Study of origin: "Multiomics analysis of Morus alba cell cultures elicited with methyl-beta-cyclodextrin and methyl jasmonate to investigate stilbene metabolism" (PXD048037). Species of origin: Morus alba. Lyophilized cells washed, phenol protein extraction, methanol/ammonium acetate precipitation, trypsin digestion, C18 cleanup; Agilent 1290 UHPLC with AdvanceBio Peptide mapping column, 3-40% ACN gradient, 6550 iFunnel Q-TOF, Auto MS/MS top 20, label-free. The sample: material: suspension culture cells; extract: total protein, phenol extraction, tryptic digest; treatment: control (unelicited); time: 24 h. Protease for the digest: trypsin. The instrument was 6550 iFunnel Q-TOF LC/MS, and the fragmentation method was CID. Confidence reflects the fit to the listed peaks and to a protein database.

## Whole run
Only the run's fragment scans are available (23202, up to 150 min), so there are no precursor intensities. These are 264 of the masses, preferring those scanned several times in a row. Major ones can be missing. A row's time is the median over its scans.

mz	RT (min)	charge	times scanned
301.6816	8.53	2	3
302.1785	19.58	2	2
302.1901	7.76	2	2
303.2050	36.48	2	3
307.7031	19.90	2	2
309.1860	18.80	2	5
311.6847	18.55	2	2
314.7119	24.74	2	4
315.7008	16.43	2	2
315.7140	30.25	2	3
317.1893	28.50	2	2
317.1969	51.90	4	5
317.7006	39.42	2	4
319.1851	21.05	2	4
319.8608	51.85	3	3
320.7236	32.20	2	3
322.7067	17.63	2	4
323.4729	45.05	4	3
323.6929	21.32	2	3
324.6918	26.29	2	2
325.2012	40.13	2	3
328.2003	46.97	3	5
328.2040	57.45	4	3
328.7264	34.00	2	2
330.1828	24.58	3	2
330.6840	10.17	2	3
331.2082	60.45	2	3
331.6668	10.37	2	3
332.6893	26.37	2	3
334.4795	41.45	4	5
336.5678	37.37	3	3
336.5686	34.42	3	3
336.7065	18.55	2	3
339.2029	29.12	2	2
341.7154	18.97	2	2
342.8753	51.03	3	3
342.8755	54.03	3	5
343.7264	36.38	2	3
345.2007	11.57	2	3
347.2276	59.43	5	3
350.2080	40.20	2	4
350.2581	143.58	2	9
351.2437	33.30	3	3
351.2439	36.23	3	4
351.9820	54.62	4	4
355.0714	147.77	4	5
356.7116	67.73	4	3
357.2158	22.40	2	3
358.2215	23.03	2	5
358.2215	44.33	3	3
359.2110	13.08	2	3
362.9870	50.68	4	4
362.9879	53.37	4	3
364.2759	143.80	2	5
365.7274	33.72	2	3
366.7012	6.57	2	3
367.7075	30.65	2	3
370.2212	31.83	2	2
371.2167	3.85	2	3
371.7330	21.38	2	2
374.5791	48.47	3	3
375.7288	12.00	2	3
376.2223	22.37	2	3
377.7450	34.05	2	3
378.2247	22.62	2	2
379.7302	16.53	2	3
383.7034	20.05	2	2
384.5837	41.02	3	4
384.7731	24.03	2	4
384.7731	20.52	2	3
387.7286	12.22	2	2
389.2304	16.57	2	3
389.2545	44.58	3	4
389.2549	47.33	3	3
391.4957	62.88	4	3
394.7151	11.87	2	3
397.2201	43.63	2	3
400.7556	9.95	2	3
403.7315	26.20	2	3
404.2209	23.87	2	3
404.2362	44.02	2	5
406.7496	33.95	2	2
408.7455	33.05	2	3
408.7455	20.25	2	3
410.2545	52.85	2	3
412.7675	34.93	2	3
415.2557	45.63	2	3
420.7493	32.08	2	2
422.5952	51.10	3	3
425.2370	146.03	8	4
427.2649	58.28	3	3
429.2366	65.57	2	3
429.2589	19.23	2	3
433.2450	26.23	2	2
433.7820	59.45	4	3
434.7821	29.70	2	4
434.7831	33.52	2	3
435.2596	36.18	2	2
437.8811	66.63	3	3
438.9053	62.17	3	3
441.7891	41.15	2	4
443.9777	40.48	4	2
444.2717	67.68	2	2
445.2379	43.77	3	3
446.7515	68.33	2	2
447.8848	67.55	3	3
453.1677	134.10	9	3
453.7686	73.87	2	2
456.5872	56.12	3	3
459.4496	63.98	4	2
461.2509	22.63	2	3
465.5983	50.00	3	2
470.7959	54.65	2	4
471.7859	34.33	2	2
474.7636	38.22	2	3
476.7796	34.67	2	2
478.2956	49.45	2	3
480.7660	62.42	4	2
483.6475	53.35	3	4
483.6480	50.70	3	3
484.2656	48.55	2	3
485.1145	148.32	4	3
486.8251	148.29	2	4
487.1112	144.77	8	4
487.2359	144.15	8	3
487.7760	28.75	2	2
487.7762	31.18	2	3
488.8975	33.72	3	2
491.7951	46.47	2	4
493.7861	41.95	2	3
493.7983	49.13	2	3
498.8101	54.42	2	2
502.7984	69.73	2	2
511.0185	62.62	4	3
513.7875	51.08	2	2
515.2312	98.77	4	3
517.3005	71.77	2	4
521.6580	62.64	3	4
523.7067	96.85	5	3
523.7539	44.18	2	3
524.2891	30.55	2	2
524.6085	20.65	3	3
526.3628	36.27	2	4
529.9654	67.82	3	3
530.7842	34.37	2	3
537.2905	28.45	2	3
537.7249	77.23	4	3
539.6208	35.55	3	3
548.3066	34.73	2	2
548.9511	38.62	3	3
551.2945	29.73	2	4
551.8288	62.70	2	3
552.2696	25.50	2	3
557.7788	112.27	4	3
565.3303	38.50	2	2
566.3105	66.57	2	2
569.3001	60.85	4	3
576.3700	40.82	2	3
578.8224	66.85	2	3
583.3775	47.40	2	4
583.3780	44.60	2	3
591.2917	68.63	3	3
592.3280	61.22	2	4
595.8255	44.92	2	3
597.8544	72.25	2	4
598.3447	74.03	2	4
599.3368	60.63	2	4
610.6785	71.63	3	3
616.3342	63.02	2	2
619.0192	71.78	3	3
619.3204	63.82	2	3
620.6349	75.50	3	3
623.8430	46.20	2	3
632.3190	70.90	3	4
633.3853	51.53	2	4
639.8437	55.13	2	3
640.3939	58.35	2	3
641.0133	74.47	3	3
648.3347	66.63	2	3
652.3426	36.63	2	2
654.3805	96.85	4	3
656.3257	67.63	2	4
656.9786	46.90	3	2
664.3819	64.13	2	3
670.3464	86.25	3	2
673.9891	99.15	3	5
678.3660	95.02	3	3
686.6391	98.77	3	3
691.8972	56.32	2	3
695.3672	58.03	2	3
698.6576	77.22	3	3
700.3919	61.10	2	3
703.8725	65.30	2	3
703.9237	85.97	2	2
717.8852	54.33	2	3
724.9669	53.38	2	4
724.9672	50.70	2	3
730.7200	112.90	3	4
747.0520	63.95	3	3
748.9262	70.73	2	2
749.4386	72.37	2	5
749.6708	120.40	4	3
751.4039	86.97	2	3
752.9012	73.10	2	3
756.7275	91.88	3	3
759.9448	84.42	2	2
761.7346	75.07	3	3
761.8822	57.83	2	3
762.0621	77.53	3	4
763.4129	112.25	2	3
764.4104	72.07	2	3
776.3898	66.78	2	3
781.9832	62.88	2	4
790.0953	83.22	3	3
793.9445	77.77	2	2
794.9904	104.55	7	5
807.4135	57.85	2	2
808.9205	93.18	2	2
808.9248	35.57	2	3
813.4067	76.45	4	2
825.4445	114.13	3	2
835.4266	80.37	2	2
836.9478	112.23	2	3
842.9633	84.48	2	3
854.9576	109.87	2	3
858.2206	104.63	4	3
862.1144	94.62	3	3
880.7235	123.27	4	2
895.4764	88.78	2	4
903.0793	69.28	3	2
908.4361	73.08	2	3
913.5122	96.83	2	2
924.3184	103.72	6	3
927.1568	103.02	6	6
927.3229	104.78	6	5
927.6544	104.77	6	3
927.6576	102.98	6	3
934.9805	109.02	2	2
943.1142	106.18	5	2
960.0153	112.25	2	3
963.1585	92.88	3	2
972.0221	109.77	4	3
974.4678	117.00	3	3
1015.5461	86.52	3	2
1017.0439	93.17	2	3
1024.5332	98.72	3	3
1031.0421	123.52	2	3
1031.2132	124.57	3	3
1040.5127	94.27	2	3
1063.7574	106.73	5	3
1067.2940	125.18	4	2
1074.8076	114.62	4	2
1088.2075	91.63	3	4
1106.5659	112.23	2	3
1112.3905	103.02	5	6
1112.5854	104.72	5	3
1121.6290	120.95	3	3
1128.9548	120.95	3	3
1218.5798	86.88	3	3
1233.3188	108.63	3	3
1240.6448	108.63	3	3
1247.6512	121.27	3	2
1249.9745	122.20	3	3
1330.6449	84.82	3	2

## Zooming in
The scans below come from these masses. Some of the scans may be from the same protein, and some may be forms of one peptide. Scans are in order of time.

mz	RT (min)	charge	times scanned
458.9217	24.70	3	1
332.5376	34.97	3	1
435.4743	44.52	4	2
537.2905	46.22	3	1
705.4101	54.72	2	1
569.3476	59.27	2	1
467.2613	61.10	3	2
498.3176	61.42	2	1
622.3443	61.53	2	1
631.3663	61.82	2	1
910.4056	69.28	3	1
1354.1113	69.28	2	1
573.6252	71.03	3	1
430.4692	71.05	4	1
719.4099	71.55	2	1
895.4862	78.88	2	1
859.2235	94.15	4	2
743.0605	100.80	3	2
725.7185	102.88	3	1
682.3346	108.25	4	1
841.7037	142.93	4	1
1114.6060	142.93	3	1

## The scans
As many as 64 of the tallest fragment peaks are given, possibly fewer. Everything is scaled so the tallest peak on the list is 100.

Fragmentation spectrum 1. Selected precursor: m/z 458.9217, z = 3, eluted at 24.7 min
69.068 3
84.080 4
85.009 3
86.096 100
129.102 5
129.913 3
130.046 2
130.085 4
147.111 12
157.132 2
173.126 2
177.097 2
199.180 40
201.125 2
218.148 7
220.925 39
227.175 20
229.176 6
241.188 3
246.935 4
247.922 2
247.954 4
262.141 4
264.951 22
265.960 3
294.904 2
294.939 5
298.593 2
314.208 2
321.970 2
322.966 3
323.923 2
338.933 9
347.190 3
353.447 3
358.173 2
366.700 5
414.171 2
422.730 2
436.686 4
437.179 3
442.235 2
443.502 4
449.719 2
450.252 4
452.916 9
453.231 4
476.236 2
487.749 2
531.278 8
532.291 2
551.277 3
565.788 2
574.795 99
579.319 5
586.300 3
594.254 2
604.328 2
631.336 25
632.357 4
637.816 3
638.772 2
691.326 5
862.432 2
Assignments: {"y1 +K": 147.11, "y2 +A": 218.15, "y3 +E": 347.19, "y4 +E": 476.24, "y5 +K": 604.33, "y6^2+ +Q": 366.70, "y9^2+ +SIE": 531.28, "y10^2+ +S": 574.80, "y11^2+ +L": 631.34, "b2 +IL": 227.18, "b3 +S": 314.21, "y1-H2O": 129.10, "y1-NH3": 130.09, "y2-NH3": 201.13, "y10-H2O^2+": 565.79, "a2": 199.18, "precursor-H2O^3+": 452.92, "immonium K-NH3": 84.08, "immonium L/I": 86.10}
Proposed peptide: ILSSIEQKEEAK (confidence 99%)
Protein: 14-3-3-like protein B (L484_005788, W9S924, Morus notabilis)

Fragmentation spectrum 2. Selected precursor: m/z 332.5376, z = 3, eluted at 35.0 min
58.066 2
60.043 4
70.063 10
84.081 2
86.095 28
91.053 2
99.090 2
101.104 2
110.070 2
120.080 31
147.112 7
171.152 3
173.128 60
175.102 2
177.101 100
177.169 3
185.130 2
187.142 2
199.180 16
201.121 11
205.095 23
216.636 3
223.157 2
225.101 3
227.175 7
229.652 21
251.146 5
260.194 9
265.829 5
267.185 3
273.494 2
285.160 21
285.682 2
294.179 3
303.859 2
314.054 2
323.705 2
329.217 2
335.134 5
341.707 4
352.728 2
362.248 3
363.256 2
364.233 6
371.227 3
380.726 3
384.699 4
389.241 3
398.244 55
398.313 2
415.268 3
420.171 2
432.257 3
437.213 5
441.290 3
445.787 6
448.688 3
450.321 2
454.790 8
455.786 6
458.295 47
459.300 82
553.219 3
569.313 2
Assignments: {"y4": 432.26, "y4^2+": 216.64, "y5 +H": 569.31, "y5^2+": 285.16, "y6^2+ +L": 341.71, "y7^2+ +L": 398.24, "y8^2+ +L": 454.79, "b2 +SL": 201.12, "y7-H2O^2+": 389.24, "y8-H2O^2+": 445.79, "a1": 60.04, "a2": 173.13, "LLH internal": 364.23, "immonium L/I": 86.10, "immonium H": 110.07}
Proposed peptide: SLLLHSVAR (confidence 90%)
Protein: Uncharacterized protein (L484_005568, W9R3Q9, Morus notabilis)

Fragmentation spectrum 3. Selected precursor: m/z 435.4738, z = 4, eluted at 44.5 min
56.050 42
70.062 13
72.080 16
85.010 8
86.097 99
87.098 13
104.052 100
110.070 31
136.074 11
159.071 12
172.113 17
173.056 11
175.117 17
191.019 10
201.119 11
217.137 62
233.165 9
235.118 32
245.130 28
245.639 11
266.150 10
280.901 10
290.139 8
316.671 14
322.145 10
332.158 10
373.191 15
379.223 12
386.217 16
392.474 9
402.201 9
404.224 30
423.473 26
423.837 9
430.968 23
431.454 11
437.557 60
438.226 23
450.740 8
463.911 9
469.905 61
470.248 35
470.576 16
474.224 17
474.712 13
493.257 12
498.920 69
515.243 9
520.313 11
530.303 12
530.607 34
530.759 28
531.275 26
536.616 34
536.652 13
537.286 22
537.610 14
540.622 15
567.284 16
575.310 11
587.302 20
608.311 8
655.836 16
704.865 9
Assignments: {"y1 +R": 175.12, "y4 +GTA": 404.22, "y5 +Y": 567.28, "y9^2+": 474.22, "y10^2+ +L": 530.76, "y11^2+ +I": 587.30, "y12^2+ +H": 655.84, "y12^3+": 437.56, "y13^3+ +P": 469.91, "y14^3+ +S": 498.92, "y15^3+ +L": 536.62, "b2 +ML": 245.13, "b3 +S": 332.16, "y4-H2O": 386.22, "a2": 217.14, "precursor-H2O^4+": 430.97, "PH internal": 235.12, "immonium L/I": 86.10, "immonium M": 104.05, "immonium H": 110.07, "immonium Y": 136.07}
Proposed peptide: MLSPHILGEGHYGTAR (confidence 99%)
Protein: ATP synthase subunit beta (L484_025862, W9R2H6, Morus notabilis)

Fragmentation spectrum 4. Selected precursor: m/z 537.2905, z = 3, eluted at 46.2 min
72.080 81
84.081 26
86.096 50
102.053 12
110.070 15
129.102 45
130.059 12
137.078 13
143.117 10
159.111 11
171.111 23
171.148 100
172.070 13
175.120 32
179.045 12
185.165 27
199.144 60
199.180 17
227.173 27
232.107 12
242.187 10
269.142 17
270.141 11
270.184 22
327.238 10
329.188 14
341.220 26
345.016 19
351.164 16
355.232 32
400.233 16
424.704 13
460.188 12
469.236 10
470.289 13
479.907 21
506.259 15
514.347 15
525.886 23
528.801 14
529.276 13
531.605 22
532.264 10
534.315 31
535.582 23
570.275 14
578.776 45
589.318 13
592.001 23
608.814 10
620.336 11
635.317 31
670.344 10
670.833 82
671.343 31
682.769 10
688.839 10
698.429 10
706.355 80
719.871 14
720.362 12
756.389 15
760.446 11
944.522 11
Assignments: {"y1 +R": 175.12, "y3 +PG": 329.19, "y4 +A": 400.23, "y11^2+": 578.78, "y12^2+ +L": 635.32, "y13^2+ +A": 670.83, "y14^2+ +A": 706.36, "b2 +VV": 199.14, "b3 +A": 270.18, "b4 +A": 341.22, "y11-NH3^2+": 570.28, "a2": 171.15, "a3": 242.19, "precursor-NH3^3+": 531.61, "VA-CO internal": 143.12, "VA internal": 171.11, "NG internal": 172.07, "VAAL internal": 355.23, "immonium V": 72.08, "immonium L/I": 86.10, "immonium H": 110.07}
Proposed peptide: VVAALGYDNGLHAPGR (confidence 90%)
Protein: Beta-glucosidase 44 (L484_017397, W9R530, Morus notabilis)

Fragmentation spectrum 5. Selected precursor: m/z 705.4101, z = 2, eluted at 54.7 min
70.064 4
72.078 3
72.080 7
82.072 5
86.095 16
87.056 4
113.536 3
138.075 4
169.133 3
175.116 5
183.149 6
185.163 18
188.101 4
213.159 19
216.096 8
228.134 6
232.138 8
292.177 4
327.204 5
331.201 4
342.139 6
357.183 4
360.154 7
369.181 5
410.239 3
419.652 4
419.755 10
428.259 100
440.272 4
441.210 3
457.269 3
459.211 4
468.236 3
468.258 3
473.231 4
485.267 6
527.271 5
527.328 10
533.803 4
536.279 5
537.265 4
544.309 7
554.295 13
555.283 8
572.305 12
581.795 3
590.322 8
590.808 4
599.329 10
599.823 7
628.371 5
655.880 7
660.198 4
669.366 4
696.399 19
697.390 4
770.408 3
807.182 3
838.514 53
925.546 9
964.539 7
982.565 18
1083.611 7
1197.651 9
Assignments: {"y1 +R": 175.12, "y2 +G": 232.14, "y4 +PV": 428.26, "y5 +V": 527.33, "y6 +T": 628.37, "y8 +PI": 838.51, "y8^2+": 419.76, "y9 +S": 925.55, "y11 +TG": 1083.61, "y12 +N": 1197.65, "y12^2+": 599.33, "y13^2+ +L": 655.88, "b2 +VL": 213.16, "b3 +N": 327.20, "b5 +TG": 485.27, "b6 +S": 572.31, "b7 +P": 669.37, "b10 +ITV": 982.57, "y11-NH3^2+": 533.80, "y12-H2O^2+": 590.32, "y12-NH3^2+": 590.81, "b4-H2O": 410.24, "b5-NH3": 468.24, "b6-H2O": 554.30, "b6-NH3": 555.28, "b10-H2O": 964.54, "a2": 185.16, "a6": 544.31, "precursor-H2O^2+": 696.40, "NT-CO internal": 188.10, "NT internal": 216.10, "LN internal": 228.13, "immonium P": 70.06, "immonium V": 72.08, "immonium L/I": 86.10, "immonium N": 87.06}
Proposed peptide: VLNTGSPITVPVGR (confidence 99%)
Protein: ATP synthase subunit beta (L484_025862, W9R2H6, Morus notabilis)

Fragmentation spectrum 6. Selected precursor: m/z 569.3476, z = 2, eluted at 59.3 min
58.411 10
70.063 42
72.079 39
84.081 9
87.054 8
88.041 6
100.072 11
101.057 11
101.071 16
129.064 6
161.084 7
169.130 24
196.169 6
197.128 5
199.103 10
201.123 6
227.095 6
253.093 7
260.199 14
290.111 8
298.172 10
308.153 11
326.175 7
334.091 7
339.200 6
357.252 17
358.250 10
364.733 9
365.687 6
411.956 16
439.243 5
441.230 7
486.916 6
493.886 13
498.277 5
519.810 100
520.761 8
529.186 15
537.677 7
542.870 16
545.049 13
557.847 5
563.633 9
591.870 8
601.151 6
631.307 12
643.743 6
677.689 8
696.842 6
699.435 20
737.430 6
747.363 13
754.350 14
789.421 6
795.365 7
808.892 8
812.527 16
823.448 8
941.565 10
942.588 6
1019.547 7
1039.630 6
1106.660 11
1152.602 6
Assignments: {"y2 +IK": 260.20, "y3 +P": 357.25, "y6 +TLQ": 699.44, "y7 +I": 812.53, "y8 +E": 941.57, "y9^2+ +P": 519.81, "b2 +VP": 197.13, "b3 +E": 326.18, "a2": 169.13, "a3": 298.17, "LQP internal": 339.20, "immonium P": 70.06, "immonium V": 72.08, "immonium K-NH3": 84.08, "immonium Q": 101.07}
Proposed peptide: VPEITLQPIK (confidence 99%)
Protein: 3-phosphoshikimate 1-carboxyvinyltransferase (L484_025581, W9RXC5, Morus notabilis)

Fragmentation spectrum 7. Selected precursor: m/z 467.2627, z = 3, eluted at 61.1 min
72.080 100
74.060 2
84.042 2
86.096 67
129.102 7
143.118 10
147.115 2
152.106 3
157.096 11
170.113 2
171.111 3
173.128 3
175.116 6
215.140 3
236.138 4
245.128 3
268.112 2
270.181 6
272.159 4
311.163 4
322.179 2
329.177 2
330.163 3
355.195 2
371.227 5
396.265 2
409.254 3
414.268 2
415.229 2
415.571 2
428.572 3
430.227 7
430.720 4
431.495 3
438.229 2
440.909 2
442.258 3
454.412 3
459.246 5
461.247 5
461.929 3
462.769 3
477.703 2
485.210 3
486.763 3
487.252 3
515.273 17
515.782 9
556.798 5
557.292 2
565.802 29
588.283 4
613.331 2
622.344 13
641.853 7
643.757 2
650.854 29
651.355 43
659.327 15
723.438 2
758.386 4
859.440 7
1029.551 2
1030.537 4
Assignments: {"y1 +R": 175.12, "y3 +HF": 459.25, "y4 +E": 588.28, "y5 +A": 659.33, "y5^2+": 330.16, "y6 +V": 758.39, "y7 +T": 859.44, "y7^2+": 430.23, "y8^2+ +L": 486.76, "y9 +G": 1029.55, "y9^2+": 515.27, "y10^2+ +T": 565.80, "y11^2+ +L": 622.34, "y11^3+": 415.23, "y12^2+ +G": 650.85, "b2 +VG": 157.10, "b3 +L": 270.18, "b4 +T": 371.23, "b12^2+": 613.33, "y10-H2O^2+": 556.80, "y10-NH3^2+": 557.29, "y12-H2O^2+": 641.85, "b8-H2O": 723.44, "a2": 129.10, "GL-CO internal": 143.12, "GL internal": 171.11, "LT internal": 215.14, "GLT internal": 272.16, "AEHF internal": 485.21, "immonium V": 72.08, "immonium T": 74.06, "immonium L/I": 86.10, "y12^2+ iso1": 651.36}
Proposed peptide: VGLTGLTVAEHFR (confidence 99%)
Protein: ATP synthase subunit beta (L484_025862, W9R2H6, Morus notabilis)

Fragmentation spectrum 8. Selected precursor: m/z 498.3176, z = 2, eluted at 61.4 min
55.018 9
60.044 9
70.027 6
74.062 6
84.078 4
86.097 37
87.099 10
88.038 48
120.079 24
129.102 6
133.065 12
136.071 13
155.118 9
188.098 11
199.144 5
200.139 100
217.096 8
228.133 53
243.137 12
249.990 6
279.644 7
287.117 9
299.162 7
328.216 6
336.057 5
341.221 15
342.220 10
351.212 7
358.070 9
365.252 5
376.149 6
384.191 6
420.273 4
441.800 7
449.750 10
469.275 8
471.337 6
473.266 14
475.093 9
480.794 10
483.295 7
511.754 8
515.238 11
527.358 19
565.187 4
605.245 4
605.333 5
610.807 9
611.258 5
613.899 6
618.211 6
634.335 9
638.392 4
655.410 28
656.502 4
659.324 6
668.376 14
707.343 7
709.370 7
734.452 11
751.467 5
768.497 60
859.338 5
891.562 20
Assignments: {"y5": 527.36, "y6 +Q": 655.41, "y6^2+": 328.22, "y7 +L": 768.50, "b2 +NL": 228.13, "b3 +L": 341.22, "b4 +Q": 469.28, "y1-H2O": 129.10, "y6-NH3": 638.39, "y7-NH3": 751.47, "b6-H2O": 605.33, "a2": 200.14, "immonium L/I": 86.10}
Proposed peptide: NLLQGPLLK (confidence 90%)
Protein: PH domain-containing protein (L484_013293, W9R3A2, Morus notabilis)

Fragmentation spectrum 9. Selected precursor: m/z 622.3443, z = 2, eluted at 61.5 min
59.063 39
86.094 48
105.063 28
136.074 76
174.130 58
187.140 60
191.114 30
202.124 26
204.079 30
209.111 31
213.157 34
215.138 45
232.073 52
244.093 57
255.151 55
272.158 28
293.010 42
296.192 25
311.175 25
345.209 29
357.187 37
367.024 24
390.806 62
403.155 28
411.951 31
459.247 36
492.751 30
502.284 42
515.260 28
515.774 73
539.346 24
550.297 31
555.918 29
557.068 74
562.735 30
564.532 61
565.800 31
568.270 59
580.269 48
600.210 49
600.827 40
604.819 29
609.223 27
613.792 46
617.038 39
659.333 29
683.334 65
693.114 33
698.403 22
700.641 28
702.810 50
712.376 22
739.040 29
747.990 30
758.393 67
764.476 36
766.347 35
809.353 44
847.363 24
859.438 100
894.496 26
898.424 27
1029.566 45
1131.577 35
Against scan 7, this peptide measures about 156.09 Da lighter. The peaks in common include scan 7's y3, y5, y6, y7, y9 and y10^2+. Moved by the same mass: that scan's b4 to 215.14 (b2 here).
Assignments: {"y3 +HFR": 459.25, "y5 +AE": 659.33, "y6 +V": 758.39, "y7 +T": 859.44, "y9 +GL": 1029.57, "y10^2+ +T": 565.80, "b2 +LT": 215.14, "b3 +G": 272.16, "immonium L/I": 86.09}
Proposed peptide: LTGLTVAEHFR (confidence 99%)
Protein: ATP synthase subunit beta (L484_025862, W9R2H6, Morus notabilis)

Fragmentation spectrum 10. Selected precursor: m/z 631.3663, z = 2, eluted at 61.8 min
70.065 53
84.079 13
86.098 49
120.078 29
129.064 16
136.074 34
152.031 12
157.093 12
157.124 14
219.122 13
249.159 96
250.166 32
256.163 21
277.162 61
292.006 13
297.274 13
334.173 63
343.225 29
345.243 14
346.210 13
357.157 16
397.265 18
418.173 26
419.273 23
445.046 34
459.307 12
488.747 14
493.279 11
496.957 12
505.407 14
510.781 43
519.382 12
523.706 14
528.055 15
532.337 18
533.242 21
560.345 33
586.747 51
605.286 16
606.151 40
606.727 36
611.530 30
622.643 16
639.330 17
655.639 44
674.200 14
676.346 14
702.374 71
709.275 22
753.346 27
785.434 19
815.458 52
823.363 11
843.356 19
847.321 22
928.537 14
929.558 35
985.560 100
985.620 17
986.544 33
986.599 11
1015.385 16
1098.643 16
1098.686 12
Assignments: {"y3 +VVK": 345.24, "y6 +NDQ": 702.37, "y7 +L": 815.46, "y8 +L": 928.54, "y9 +G": 985.56, "y9^2+": 493.28, "y10 +L": 1098.64, "b3 +YLG": 334.17, "b5 +LL": 560.35, "a2": 249.16, "immonium K-NH3": 84.08, "immonium L/I": 86.10, "immonium Y": 136.07}
Proposed peptide: YLGLLNDQVVK (confidence 99%)
Protein: Beta-glucosidase 44 (L484_017397, W9R530, Morus notabilis)

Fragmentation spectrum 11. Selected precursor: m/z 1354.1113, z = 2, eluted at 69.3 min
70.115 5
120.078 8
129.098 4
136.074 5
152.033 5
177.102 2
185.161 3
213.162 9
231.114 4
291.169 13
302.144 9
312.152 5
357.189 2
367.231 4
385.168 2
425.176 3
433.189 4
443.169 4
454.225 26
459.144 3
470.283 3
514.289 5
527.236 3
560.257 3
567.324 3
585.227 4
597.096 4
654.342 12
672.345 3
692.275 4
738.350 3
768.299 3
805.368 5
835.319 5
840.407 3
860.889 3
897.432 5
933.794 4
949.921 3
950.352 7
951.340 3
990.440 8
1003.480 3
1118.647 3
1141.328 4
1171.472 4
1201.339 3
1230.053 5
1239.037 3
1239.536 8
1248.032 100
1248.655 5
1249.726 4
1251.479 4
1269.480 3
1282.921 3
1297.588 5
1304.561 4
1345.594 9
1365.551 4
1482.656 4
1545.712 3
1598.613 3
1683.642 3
Assignments: {"y3 +GSK": 291.17, "y4 +Y": 454.23, "y5 +I": 567.32, "y6 +S": 654.34, "y8 +GE": 840.41, "y9 +G": 897.43, "y14": 1297.59, "y16 +FT": 1545.71, "y25^2+": 1248.03, "y26^2+ +I": 1304.56, "b2 +VI": 213.16, "b4 +PG": 367.23, "b7 +FMC[Carbamidomethyl]": 805.37, "b9 +QG": 990.44, "y25-H2O^2+": 1239.04, "y25-NH3^2+": 1239.54, "precursor-NH3^2+": 1345.59, "PGFM internal": 433.19, "immonium F": 120.08, "immonium Y": 136.07}
Proposed peptide: VIPGFMC[Carbamidomethyl]QGGDFTAGNGTGGESIYGSK (confidence 99%)
Protein: Peptidyl-prolyl cis-trans isomerase (L484_024957, W9QSX5, Morus notabilis)

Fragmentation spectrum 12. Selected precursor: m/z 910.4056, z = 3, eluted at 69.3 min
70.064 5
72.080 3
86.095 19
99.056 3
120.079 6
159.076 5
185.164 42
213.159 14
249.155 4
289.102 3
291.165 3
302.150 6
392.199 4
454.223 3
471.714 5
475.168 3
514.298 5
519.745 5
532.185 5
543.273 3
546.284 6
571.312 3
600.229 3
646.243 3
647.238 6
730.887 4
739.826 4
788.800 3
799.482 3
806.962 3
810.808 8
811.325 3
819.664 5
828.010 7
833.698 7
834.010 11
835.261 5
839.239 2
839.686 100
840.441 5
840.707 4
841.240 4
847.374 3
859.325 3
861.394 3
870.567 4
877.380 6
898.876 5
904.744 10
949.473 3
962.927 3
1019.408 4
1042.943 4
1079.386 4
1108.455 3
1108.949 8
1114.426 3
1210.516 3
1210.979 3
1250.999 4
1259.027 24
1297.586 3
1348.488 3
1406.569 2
Assignments: {"y3 +GSK": 291.17, "y4 +Y": 454.22, "y7^2+ +ESI": 392.20, "y14": 1297.59, "y19^2+": 898.88, "y20^2+ +Q": 962.93, "y21^2+ +C[Carbamidomethyl]": 1042.94, "y22^2+ +M": 1108.46, "y24^2+ +GF": 1210.52, "y25^2+ +P": 1259.03, "y25^3+": 839.69, "y26^3+ +I": 877.38, "b2 +VI": 213.16, "b5 +PGF": 514.30, "y11-NH3^2+": 519.75, "a2": 185.16, "precursor-NH3^3+": 904.74, "PGF internal": 302.15, "immonium P": 70.06, "immonium V": 72.08, "immonium L/I": 86.10, "immonium F": 120.08, "y22^2+ iso1": 1108.95}
Proposed peptide: VIPGFMC[Carbamidomethyl]QGGDFTAGNGTGGESIYGSK plus a sodium ion in place of a proton (+21.982 Da), site not determined (confidence 40%); else anything else (confidence 60%)
Protein: Peptidyl-prolyl cis-trans isomerase (L484_024957, W9QSX5, Morus notabilis), if the peptide is right

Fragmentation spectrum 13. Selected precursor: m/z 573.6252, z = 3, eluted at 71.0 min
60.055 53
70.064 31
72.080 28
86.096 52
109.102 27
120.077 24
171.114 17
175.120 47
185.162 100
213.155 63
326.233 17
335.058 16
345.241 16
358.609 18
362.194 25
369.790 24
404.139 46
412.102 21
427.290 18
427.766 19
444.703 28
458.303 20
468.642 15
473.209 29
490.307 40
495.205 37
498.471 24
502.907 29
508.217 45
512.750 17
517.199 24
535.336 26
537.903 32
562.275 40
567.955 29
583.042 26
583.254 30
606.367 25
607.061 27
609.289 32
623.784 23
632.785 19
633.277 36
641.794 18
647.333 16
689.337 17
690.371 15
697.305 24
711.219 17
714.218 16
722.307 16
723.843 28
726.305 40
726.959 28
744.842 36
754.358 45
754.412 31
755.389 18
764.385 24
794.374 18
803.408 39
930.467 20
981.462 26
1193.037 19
Assignments: {"y1 +R": 175.12, "y10^2+": 583.25, "y11^2+ +V": 632.79, "y12^2+ +E": 697.31, "y13^3+ +L": 502.91, "y11-H2O^2+": 623.78, "y13-H2O^2+": 744.84, "y14-H2O^2+": 794.37, "a2": 185.16, "precursor-NH3^3+": 567.96, "immonium V": 72.08, "immonium L/I": 86.10}
Proposed peptide: LVLEVAQHLGESMVR with a calcium ion in place of two protons (+37.947 Da) (unlocalised) (confidence 40%); else anything else (confidence 60%)
Protein: ATP synthase subunit beta (L484_025862, W9R2H6, Morus notabilis), if the peptide is right

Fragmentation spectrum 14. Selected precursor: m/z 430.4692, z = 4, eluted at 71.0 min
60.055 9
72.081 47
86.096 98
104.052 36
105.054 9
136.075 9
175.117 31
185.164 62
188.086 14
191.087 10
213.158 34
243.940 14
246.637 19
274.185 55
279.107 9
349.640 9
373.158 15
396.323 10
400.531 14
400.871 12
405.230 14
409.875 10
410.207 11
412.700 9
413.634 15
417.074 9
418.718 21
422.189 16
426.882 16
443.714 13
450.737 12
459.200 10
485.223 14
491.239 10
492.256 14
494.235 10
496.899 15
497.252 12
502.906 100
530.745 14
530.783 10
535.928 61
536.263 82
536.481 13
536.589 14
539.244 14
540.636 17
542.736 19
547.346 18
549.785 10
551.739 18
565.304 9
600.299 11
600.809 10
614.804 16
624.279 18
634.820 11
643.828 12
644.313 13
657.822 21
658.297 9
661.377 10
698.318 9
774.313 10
Assignments: {"y1 +R": 175.12, "y2 +V": 274.19, "y3 +M": 405.23, "y4 +S": 492.26, "y4^2+": 246.64, "y11^3+": 422.19, "y13^3+ +LE": 502.91, "y14^3+ +V": 535.93, "b2 +LV": 213.16, "b12^2+": 657.82, "y6-H2O^2+": 349.64, "y11-NH3^2+": 624.28, "a2": 185.16, "immonium V": 72.08, "immonium L/I": 86.10, "immonium M": 104.05, "immonium M iso1": 105.05, "y14^3+ iso1": 536.26}
Proposed peptide: LVLEVAQHLGESMVR plus a calcium ion in place of two protons (+37.947 Da), site not determined (confidence 90%)
Protein: ATP synthase subunit beta (L484_025862, W9R2H6, Morus notabilis)

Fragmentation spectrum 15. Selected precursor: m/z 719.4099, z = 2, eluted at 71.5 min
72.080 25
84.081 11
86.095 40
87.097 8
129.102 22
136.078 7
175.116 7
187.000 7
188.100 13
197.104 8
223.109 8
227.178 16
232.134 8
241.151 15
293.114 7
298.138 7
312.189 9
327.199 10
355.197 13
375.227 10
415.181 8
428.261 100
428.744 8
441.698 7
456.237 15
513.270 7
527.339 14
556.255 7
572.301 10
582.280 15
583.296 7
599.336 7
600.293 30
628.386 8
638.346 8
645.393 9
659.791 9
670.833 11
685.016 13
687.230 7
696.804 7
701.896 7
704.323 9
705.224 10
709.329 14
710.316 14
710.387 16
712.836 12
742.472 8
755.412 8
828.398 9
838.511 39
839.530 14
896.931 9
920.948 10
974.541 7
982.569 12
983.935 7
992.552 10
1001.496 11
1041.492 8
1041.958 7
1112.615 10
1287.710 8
Compared with scan 5, the neutral mass is about 28.00 Da heavier. The peaks in common include scan 5's y1, y4, y5, y6, y8 and y12^2+. Moved by the same mass: that scan's b2 to 241.15, b3 to 355.20, b5 to 513.27, b6 to 600.29.
Assignments: {"y1 +R": 175.12, "y4 +PVG": 428.26, "y5 +V": 527.34, "y6 +T": 628.39, "y8 +PI": 838.51, "y10 +GS": 982.57, "y12^2+ +NT": 599.34, "b2 +[Formyl]-VL": 241.15, "b3 +N": 355.20, "b4 +T": 456.24, "b5 +G": 513.27, "b6 +S": 600.29, "b6-H2O": 582.28, "b10-H2O": 992.55, "a3": 327.20, "a6": 572.30, "PIT internal": 312.19, "immonium V": 72.08, "immonium L/I": 86.10}
Proposed peptide: [Formyl]-VLNTGSPITVPVGR (confidence 90%)
Protein: ATP synthase subunit beta (L484_025862, W9R2H6, Morus notabilis)

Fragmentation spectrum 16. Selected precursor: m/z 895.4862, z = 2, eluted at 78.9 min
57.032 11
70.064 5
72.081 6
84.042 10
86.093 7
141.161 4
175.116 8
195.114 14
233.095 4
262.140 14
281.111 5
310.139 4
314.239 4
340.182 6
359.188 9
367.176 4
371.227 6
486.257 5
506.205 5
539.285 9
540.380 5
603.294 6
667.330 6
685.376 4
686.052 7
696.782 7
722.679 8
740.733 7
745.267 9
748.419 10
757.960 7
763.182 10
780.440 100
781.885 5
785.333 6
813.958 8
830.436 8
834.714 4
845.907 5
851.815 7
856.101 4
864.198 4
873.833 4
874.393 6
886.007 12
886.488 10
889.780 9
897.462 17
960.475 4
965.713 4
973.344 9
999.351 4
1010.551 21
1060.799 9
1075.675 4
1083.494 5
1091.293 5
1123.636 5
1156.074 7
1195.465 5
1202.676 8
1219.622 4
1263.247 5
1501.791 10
Assignments: {"y2 +DK": 262.14, "y8": 897.46, "y9 +L": 1010.55, "y10 +I": 1123.64, "y14^2+": 780.44, "b6": 667.33, "b11": 1219.62, "b3-H2O": 310.14, "PDNVL internal": 539.29, "immonium P": 70.06, "immonium V": 72.08}
Proposed peptide: ETPPELILPDNVLPDK (confidence 98%)
Protein: Gamma carbonic anhydrase 1 (L484_026755, W9SCY1, Morus notabilis)

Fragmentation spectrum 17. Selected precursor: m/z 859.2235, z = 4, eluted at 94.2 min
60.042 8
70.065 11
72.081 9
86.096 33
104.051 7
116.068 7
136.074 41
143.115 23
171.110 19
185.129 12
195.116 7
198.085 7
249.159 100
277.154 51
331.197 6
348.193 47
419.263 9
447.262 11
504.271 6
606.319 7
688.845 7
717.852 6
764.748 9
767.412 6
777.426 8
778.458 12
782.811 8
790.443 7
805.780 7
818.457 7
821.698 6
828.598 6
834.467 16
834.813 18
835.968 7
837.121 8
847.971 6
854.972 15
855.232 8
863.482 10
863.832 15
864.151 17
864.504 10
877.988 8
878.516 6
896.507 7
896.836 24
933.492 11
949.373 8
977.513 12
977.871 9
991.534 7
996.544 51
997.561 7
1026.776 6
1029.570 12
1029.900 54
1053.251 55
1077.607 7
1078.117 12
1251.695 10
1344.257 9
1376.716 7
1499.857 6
Assignments: {"y14^2+": 778.46, "y16^2+ +AQ": 877.99, "y20^2+": 1077.61, "y23^3+ +PIH": 834.47, "y24^3+ +S": 863.48, "y25^2+ +V": 1344.26, "y25^3+": 896.51, "y28^3+ +GNE": 996.54, "y29^3+ +V": 1029.57, "y30^3+ +A": 1053.25, "y31^4+ +I": 818.46, "b2 +YI": 277.15, "b3 +A": 348.19, "b4 +V": 447.26, "a2": 249.16, "a4": 419.26, "precursor-NH3^4+": 854.97, "IA internal": 185.13, "immonium P": 70.07, "immonium V": 72.08, "immonium L/I": 86.10, "immonium Y": 136.07, "y20^2+ iso1": 1078.12}
Proposed peptide: YIAVGNEVSPIHQASLAQSLRPALVNVFNAVR (confidence 90%)
Protein: glucan endo-1,3-beta-D-glucosidase (V5XWU1, Morus alba)

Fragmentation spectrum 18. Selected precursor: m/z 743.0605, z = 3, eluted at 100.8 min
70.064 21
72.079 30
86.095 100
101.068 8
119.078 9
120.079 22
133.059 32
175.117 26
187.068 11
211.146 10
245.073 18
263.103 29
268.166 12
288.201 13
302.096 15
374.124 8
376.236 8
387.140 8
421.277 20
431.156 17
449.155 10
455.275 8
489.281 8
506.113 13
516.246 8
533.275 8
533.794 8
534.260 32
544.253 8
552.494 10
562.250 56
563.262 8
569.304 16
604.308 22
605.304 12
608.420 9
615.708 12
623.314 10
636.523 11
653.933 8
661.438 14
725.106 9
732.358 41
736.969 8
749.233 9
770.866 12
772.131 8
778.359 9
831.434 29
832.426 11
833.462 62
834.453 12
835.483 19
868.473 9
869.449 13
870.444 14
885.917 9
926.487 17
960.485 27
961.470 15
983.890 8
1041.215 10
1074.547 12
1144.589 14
Assignments: {"y1 +R": 175.12, "y2 +I": 288.20, "y4 +NS": 489.28, "y5 +D": 604.31, "y6 +Q": 732.36, "y7 +V": 831.43, "y8 +E": 960.49, "y10 +AL": 1144.59, "y11^2+ +T": 623.31, "y15^2+": 833.46, "b2 +FD": 263.10, "b5 +EGL": 562.25, "b8 +PPI": 869.45, "b4-H2O": 431.16, "LP internal": 211.15, "GLP internal": 268.17, "DEG internal": 302.10, "immonium P": 70.06, "immonium V": 72.08, "immonium L/I": 86.10, "immonium F": 120.08}
Proposed peptide: FDEGLPPILTALEVQDNSIR (confidence 99%)
Protein: ATP synthase subunit beta (L484_025862, W9R2H6, Morus notabilis)

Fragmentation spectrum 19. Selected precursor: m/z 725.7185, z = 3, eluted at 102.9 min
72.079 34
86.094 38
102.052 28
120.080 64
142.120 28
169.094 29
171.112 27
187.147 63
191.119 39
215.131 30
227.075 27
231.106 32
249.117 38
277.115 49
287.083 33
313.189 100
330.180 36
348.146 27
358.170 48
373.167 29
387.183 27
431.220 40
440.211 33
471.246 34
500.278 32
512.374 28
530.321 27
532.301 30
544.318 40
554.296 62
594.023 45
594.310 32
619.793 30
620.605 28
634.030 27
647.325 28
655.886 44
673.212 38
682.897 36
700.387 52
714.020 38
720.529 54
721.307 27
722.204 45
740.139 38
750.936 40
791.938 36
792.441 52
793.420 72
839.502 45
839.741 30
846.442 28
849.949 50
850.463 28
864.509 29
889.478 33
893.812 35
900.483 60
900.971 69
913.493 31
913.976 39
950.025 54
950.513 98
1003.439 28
Assignments: {"y13^2+": 700.39, "y15^2+ +AD": 793.42, "y16^2+ +I": 849.95, "y17^2+ +T": 900.48, "y18^2+ +V": 950.03, "b2 +EF": 277.12, "b3-H2O": 358.17, "immonium V": 72.08, "immonium L/I": 86.09, "immonium F": 120.08}
Proposed peptide: EFVTIADFIHEGVGITLDAK (confidence 90%)
Protein: Serine hydroxymethyltransferase (L484_004124, W9SNS7, Morus notabilis)

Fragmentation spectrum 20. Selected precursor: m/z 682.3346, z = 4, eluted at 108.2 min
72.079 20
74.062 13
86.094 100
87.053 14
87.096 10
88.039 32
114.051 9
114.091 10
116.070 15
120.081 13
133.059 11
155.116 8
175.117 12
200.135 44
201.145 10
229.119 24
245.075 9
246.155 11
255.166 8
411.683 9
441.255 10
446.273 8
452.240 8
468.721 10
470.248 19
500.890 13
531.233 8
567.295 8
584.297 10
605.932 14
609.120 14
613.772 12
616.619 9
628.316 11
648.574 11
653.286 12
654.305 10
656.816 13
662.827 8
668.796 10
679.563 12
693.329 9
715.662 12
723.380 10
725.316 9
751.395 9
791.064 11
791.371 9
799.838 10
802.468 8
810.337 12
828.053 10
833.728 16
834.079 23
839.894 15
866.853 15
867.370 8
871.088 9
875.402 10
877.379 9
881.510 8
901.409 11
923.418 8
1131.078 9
Assignments: {"y1 +R": 175.12, "y2 +A": 246.16, "y4 +TV": 446.27, "y7 +DKL": 802.47, "y10^2+ +SED": 567.30, "y16^2+": 923.42, "y21^3+": 791.06, "y22^3+ +Q": 833.73, "b5": 584.30, "b8 +IAI": 881.51, "b7-NH3": 751.40, "a2": 200.14, "immonium V": 72.08, "immonium L/I": 86.09, "immonium D": 88.04, "immonium L/I iso1": 87.10}
Proposed peptide: NLQDIIAILGM[Oxidation]DELSEDDKLTVAR and a calcium ion in place of two protons (+37.947 Da), position not fixed by the fragments (confidence 40%); else anything else (confidence 60%)
Protein: ATP synthase subunit beta (L484_025862, W9R2H6, Morus notabilis), if the peptide is right

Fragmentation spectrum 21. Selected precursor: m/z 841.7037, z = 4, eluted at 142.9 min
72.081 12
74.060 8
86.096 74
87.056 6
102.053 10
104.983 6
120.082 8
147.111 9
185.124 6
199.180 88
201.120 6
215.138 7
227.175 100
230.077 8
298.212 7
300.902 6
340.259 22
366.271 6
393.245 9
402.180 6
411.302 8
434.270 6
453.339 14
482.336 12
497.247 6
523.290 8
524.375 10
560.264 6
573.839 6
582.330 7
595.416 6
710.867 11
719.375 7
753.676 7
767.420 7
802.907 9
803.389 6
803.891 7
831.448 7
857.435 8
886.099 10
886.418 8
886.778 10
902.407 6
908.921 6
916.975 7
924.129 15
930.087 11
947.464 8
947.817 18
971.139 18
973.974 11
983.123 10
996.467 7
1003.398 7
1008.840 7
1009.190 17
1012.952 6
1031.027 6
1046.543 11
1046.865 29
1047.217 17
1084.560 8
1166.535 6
Assignments: {"y1 +K": 147.11, "y1^2+": 74.06, "y9^2+": 523.29, "y14^2+": 802.91, "y17^2+ +DNL": 973.97, "y24^3+": 886.10, "y26^3+ +AL": 947.46, "y27^3+ +A": 971.14, "y28^3+ +L": 1008.84, "y29^3+ +L": 1046.54, "b2 +IL": 227.18, "b3 +L": 340.26, "b4 +L": 453.34, "b5 +A": 524.38, "b6 +A": 595.42, "a2": 199.18, "DN internal": 230.08, "LLA internal": 298.21, "immonium V": 72.08, "immonium L/I": 86.10, "immonium N": 87.06, "immonium E": 102.05}
Proposed peptide: ILLLAALSEGTTVLDNLLDSEDIHYMLGALK with a sodium ion in place of a proton (+21.982 Da); the site is not settled (confidence 40%); else anything else (confidence 60%)
Protein: 3-phosphoshikimate 1-carboxyvinyltransferase (L484_025581, W9RXC5, Morus notabilis), if the peptide is right

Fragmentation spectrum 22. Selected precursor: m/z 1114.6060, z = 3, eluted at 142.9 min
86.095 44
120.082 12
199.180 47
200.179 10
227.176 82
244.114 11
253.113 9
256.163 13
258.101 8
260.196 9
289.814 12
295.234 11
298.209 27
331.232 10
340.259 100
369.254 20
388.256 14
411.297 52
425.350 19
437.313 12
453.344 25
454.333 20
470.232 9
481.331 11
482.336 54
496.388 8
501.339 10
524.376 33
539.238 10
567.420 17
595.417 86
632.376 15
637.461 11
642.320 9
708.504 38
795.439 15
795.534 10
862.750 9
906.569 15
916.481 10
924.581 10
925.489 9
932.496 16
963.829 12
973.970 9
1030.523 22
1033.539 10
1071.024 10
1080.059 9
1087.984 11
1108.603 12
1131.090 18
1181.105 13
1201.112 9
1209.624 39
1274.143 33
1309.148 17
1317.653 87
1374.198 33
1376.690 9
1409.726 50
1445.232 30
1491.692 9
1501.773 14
Assignments: {"y2 +LK": 260.20, "y3 +A": 331.23, "y4 +G": 388.26, "y5 +L": 501.34, "y6 +M": 632.38, "y7 +Y": 795.44, "y8 +H": 932.50, "y12": 1376.69, "y16^2+": 916.48, "y17^2+ +D": 973.97, "y18^2+ +L": 1030.52, "y19^2+ +V": 1080.06, "y21^2+ +TT": 1181.11, "y22^2+ +G": 1209.62, "y23^2+ +E": 1274.14, "y24^2+ +S": 1317.65, "y25^2+ +L": 1374.20, "y26^2+ +A": 1409.73, "y27^2+ +A": 1445.23, "y28^2+ +L": 1501.77, "b2 +IL": 227.18, "b3 +L": 340.26, "b4 +L": 453.34, "b5 +A": 524.38, "b6 +A": 595.42, "b7 +L": 708.50, "b8 +S": 795.53, "b9 +E": 924.58, "y22-NH3^2+": 1201.11, "y24-NH3^2+": 1309.15, "b9-H2O": 906.57, "a2": 199.18, "a4": 425.35, "a5": 496.39, "a6": 567.42, "precursor-H2O^3+": 1108.60, "LLLA internal": 411.30, "immonium L/I": 86.10}
Proposed peptide: ILLLAALSEGTTVLDNLLDSEDIHYMLGALK (confidence 99%)
Protein: 3-phosphoshikimate 1-carboxyvinyltransferase (L484_025581, W9RXC5, Morus notabilis)

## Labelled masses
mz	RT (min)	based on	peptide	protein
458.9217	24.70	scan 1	ILSSIEQKEEAK	14-3-3-like protein B (W9S924)
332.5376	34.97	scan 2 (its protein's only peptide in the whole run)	SLLLHSVAR	Uncharacterized protein (W9R3Q9) (rests on one peptide)
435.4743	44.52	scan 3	MLSPHILGEGHYGTAR	ATP synthase subunit beta (W9R2H6)
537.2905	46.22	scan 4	VVAALGYDNGLHAPGR	Beta-glucosidase 44 (W9R530)
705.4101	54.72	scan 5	VLNTGSPITVPVGR	ATP synthase subunit beta (W9R2H6)
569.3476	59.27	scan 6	VPEITLQPIK	3-phosphoshikimate 1-carboxyvinyltransferase (W9RXC5)
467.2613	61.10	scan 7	VGLTGLTVAEHFR	ATP synthase subunit beta (W9R2H6)
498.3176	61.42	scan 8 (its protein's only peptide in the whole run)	NLLQGPLLK	PH domain-containing protein (W9R3A2) (rests on one peptide)
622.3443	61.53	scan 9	LTGLTVAEHFR	ATP synthase subunit beta (W9R2H6)
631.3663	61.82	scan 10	YLGLLNDQVVK	Beta-glucosidase 44 (W9R530)
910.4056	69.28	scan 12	VIPGFMC[Carbamidomethyl]QGGDFTAGNGTGGESIYGSK + a sodium ion in place of a proton (+21.982 Da) (site open) (only a guess)	Peptidyl-prolyl cis-trans isomerase (W9QSX5), if the peptide is right
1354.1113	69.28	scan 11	VIPGFMC[Carbamidomethyl]QGGDFTAGNGTGGESIYGSK	Peptidyl-prolyl cis-trans isomerase (W9QSX5)
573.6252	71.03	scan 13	LVLEVAQHLGESMVR + a calcium ion in place of two protons (+37.947 Da) (site open) (only a guess)	ATP synthase subunit beta (W9R2H6), if the peptide is right
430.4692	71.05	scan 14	LVLEVAQHLGESMVR + a calcium ion in place of two protons (+37.947 Da) (site open)	ATP synthase subunit beta (W9R2H6)
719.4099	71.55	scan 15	[Formyl]-VLNTGSPITVPVGR	ATP synthase subunit beta (W9R2H6)
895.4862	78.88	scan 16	ETPPELILPDNVLPDK	Gamma carbonic anhydrase 1 (W9SCY1)
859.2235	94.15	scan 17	YIAVGNEVSPIHQASLAQSLRPALVNVFNAVR	glucan endo-1,3-beta-D-glucosidase (V5XWU1)
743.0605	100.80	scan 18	FDEGLPPILTALEVQDNSIR	ATP synthase subunit beta (W9R2H6)
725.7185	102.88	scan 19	EFVTIADFIHEGVGITLDAK	Serine hydroxymethyltransferase (W9SNS7)
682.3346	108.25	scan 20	NLQDIIAILGM[Oxidation]DELSEDDKLTVAR plus a calcium ion in place of two protons (+37.947 Da), site not determined (only a guess)	ATP synthase subunit beta (W9R2H6), if the peptide is right
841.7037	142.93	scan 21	ILLLAALSEGTTVLDNLLDSEDIHYMLGALK plus a sodium ion in place of a proton (+21.982 Da), site not determined (only a guess)	3-phosphoshikimate 1-carboxyvinyltransferase (W9RXC5), if the peptide is right
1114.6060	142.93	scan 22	ILLLAALSEGTTVLDNLLDSEDIHYMLGALK	3-phosphoshikimate 1-carboxyvinyltransferase (W9RXC5)

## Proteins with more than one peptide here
- Scans 3, 5, 7, 9, 14, 15 and 18: 6 peptides of ATP synthase subunit beta (L484_025862, W9R2H6, Morus notabilis). These scans cover residues 99-133, 149-162, 308-320 and 433-448 of its 555 residues. Scans 13 and 20 may belong here too.
- Scans 4 and 10: 2 peptides of Beta-glucosidase 44 (L484_017397, W9R530, Morus notabilis). These scans cover residues 172-182 and 210-225 of its 512 residues.
- Scans 6 and 22: 2 peptides of 3-phosphoshikimate 1-carboxyvinyltransferase (L484_025581, W9RXC5, Morus notabilis). These scans cover residues 83-92 and 110-140 of its 525 residues. Scan 21 may belong here too.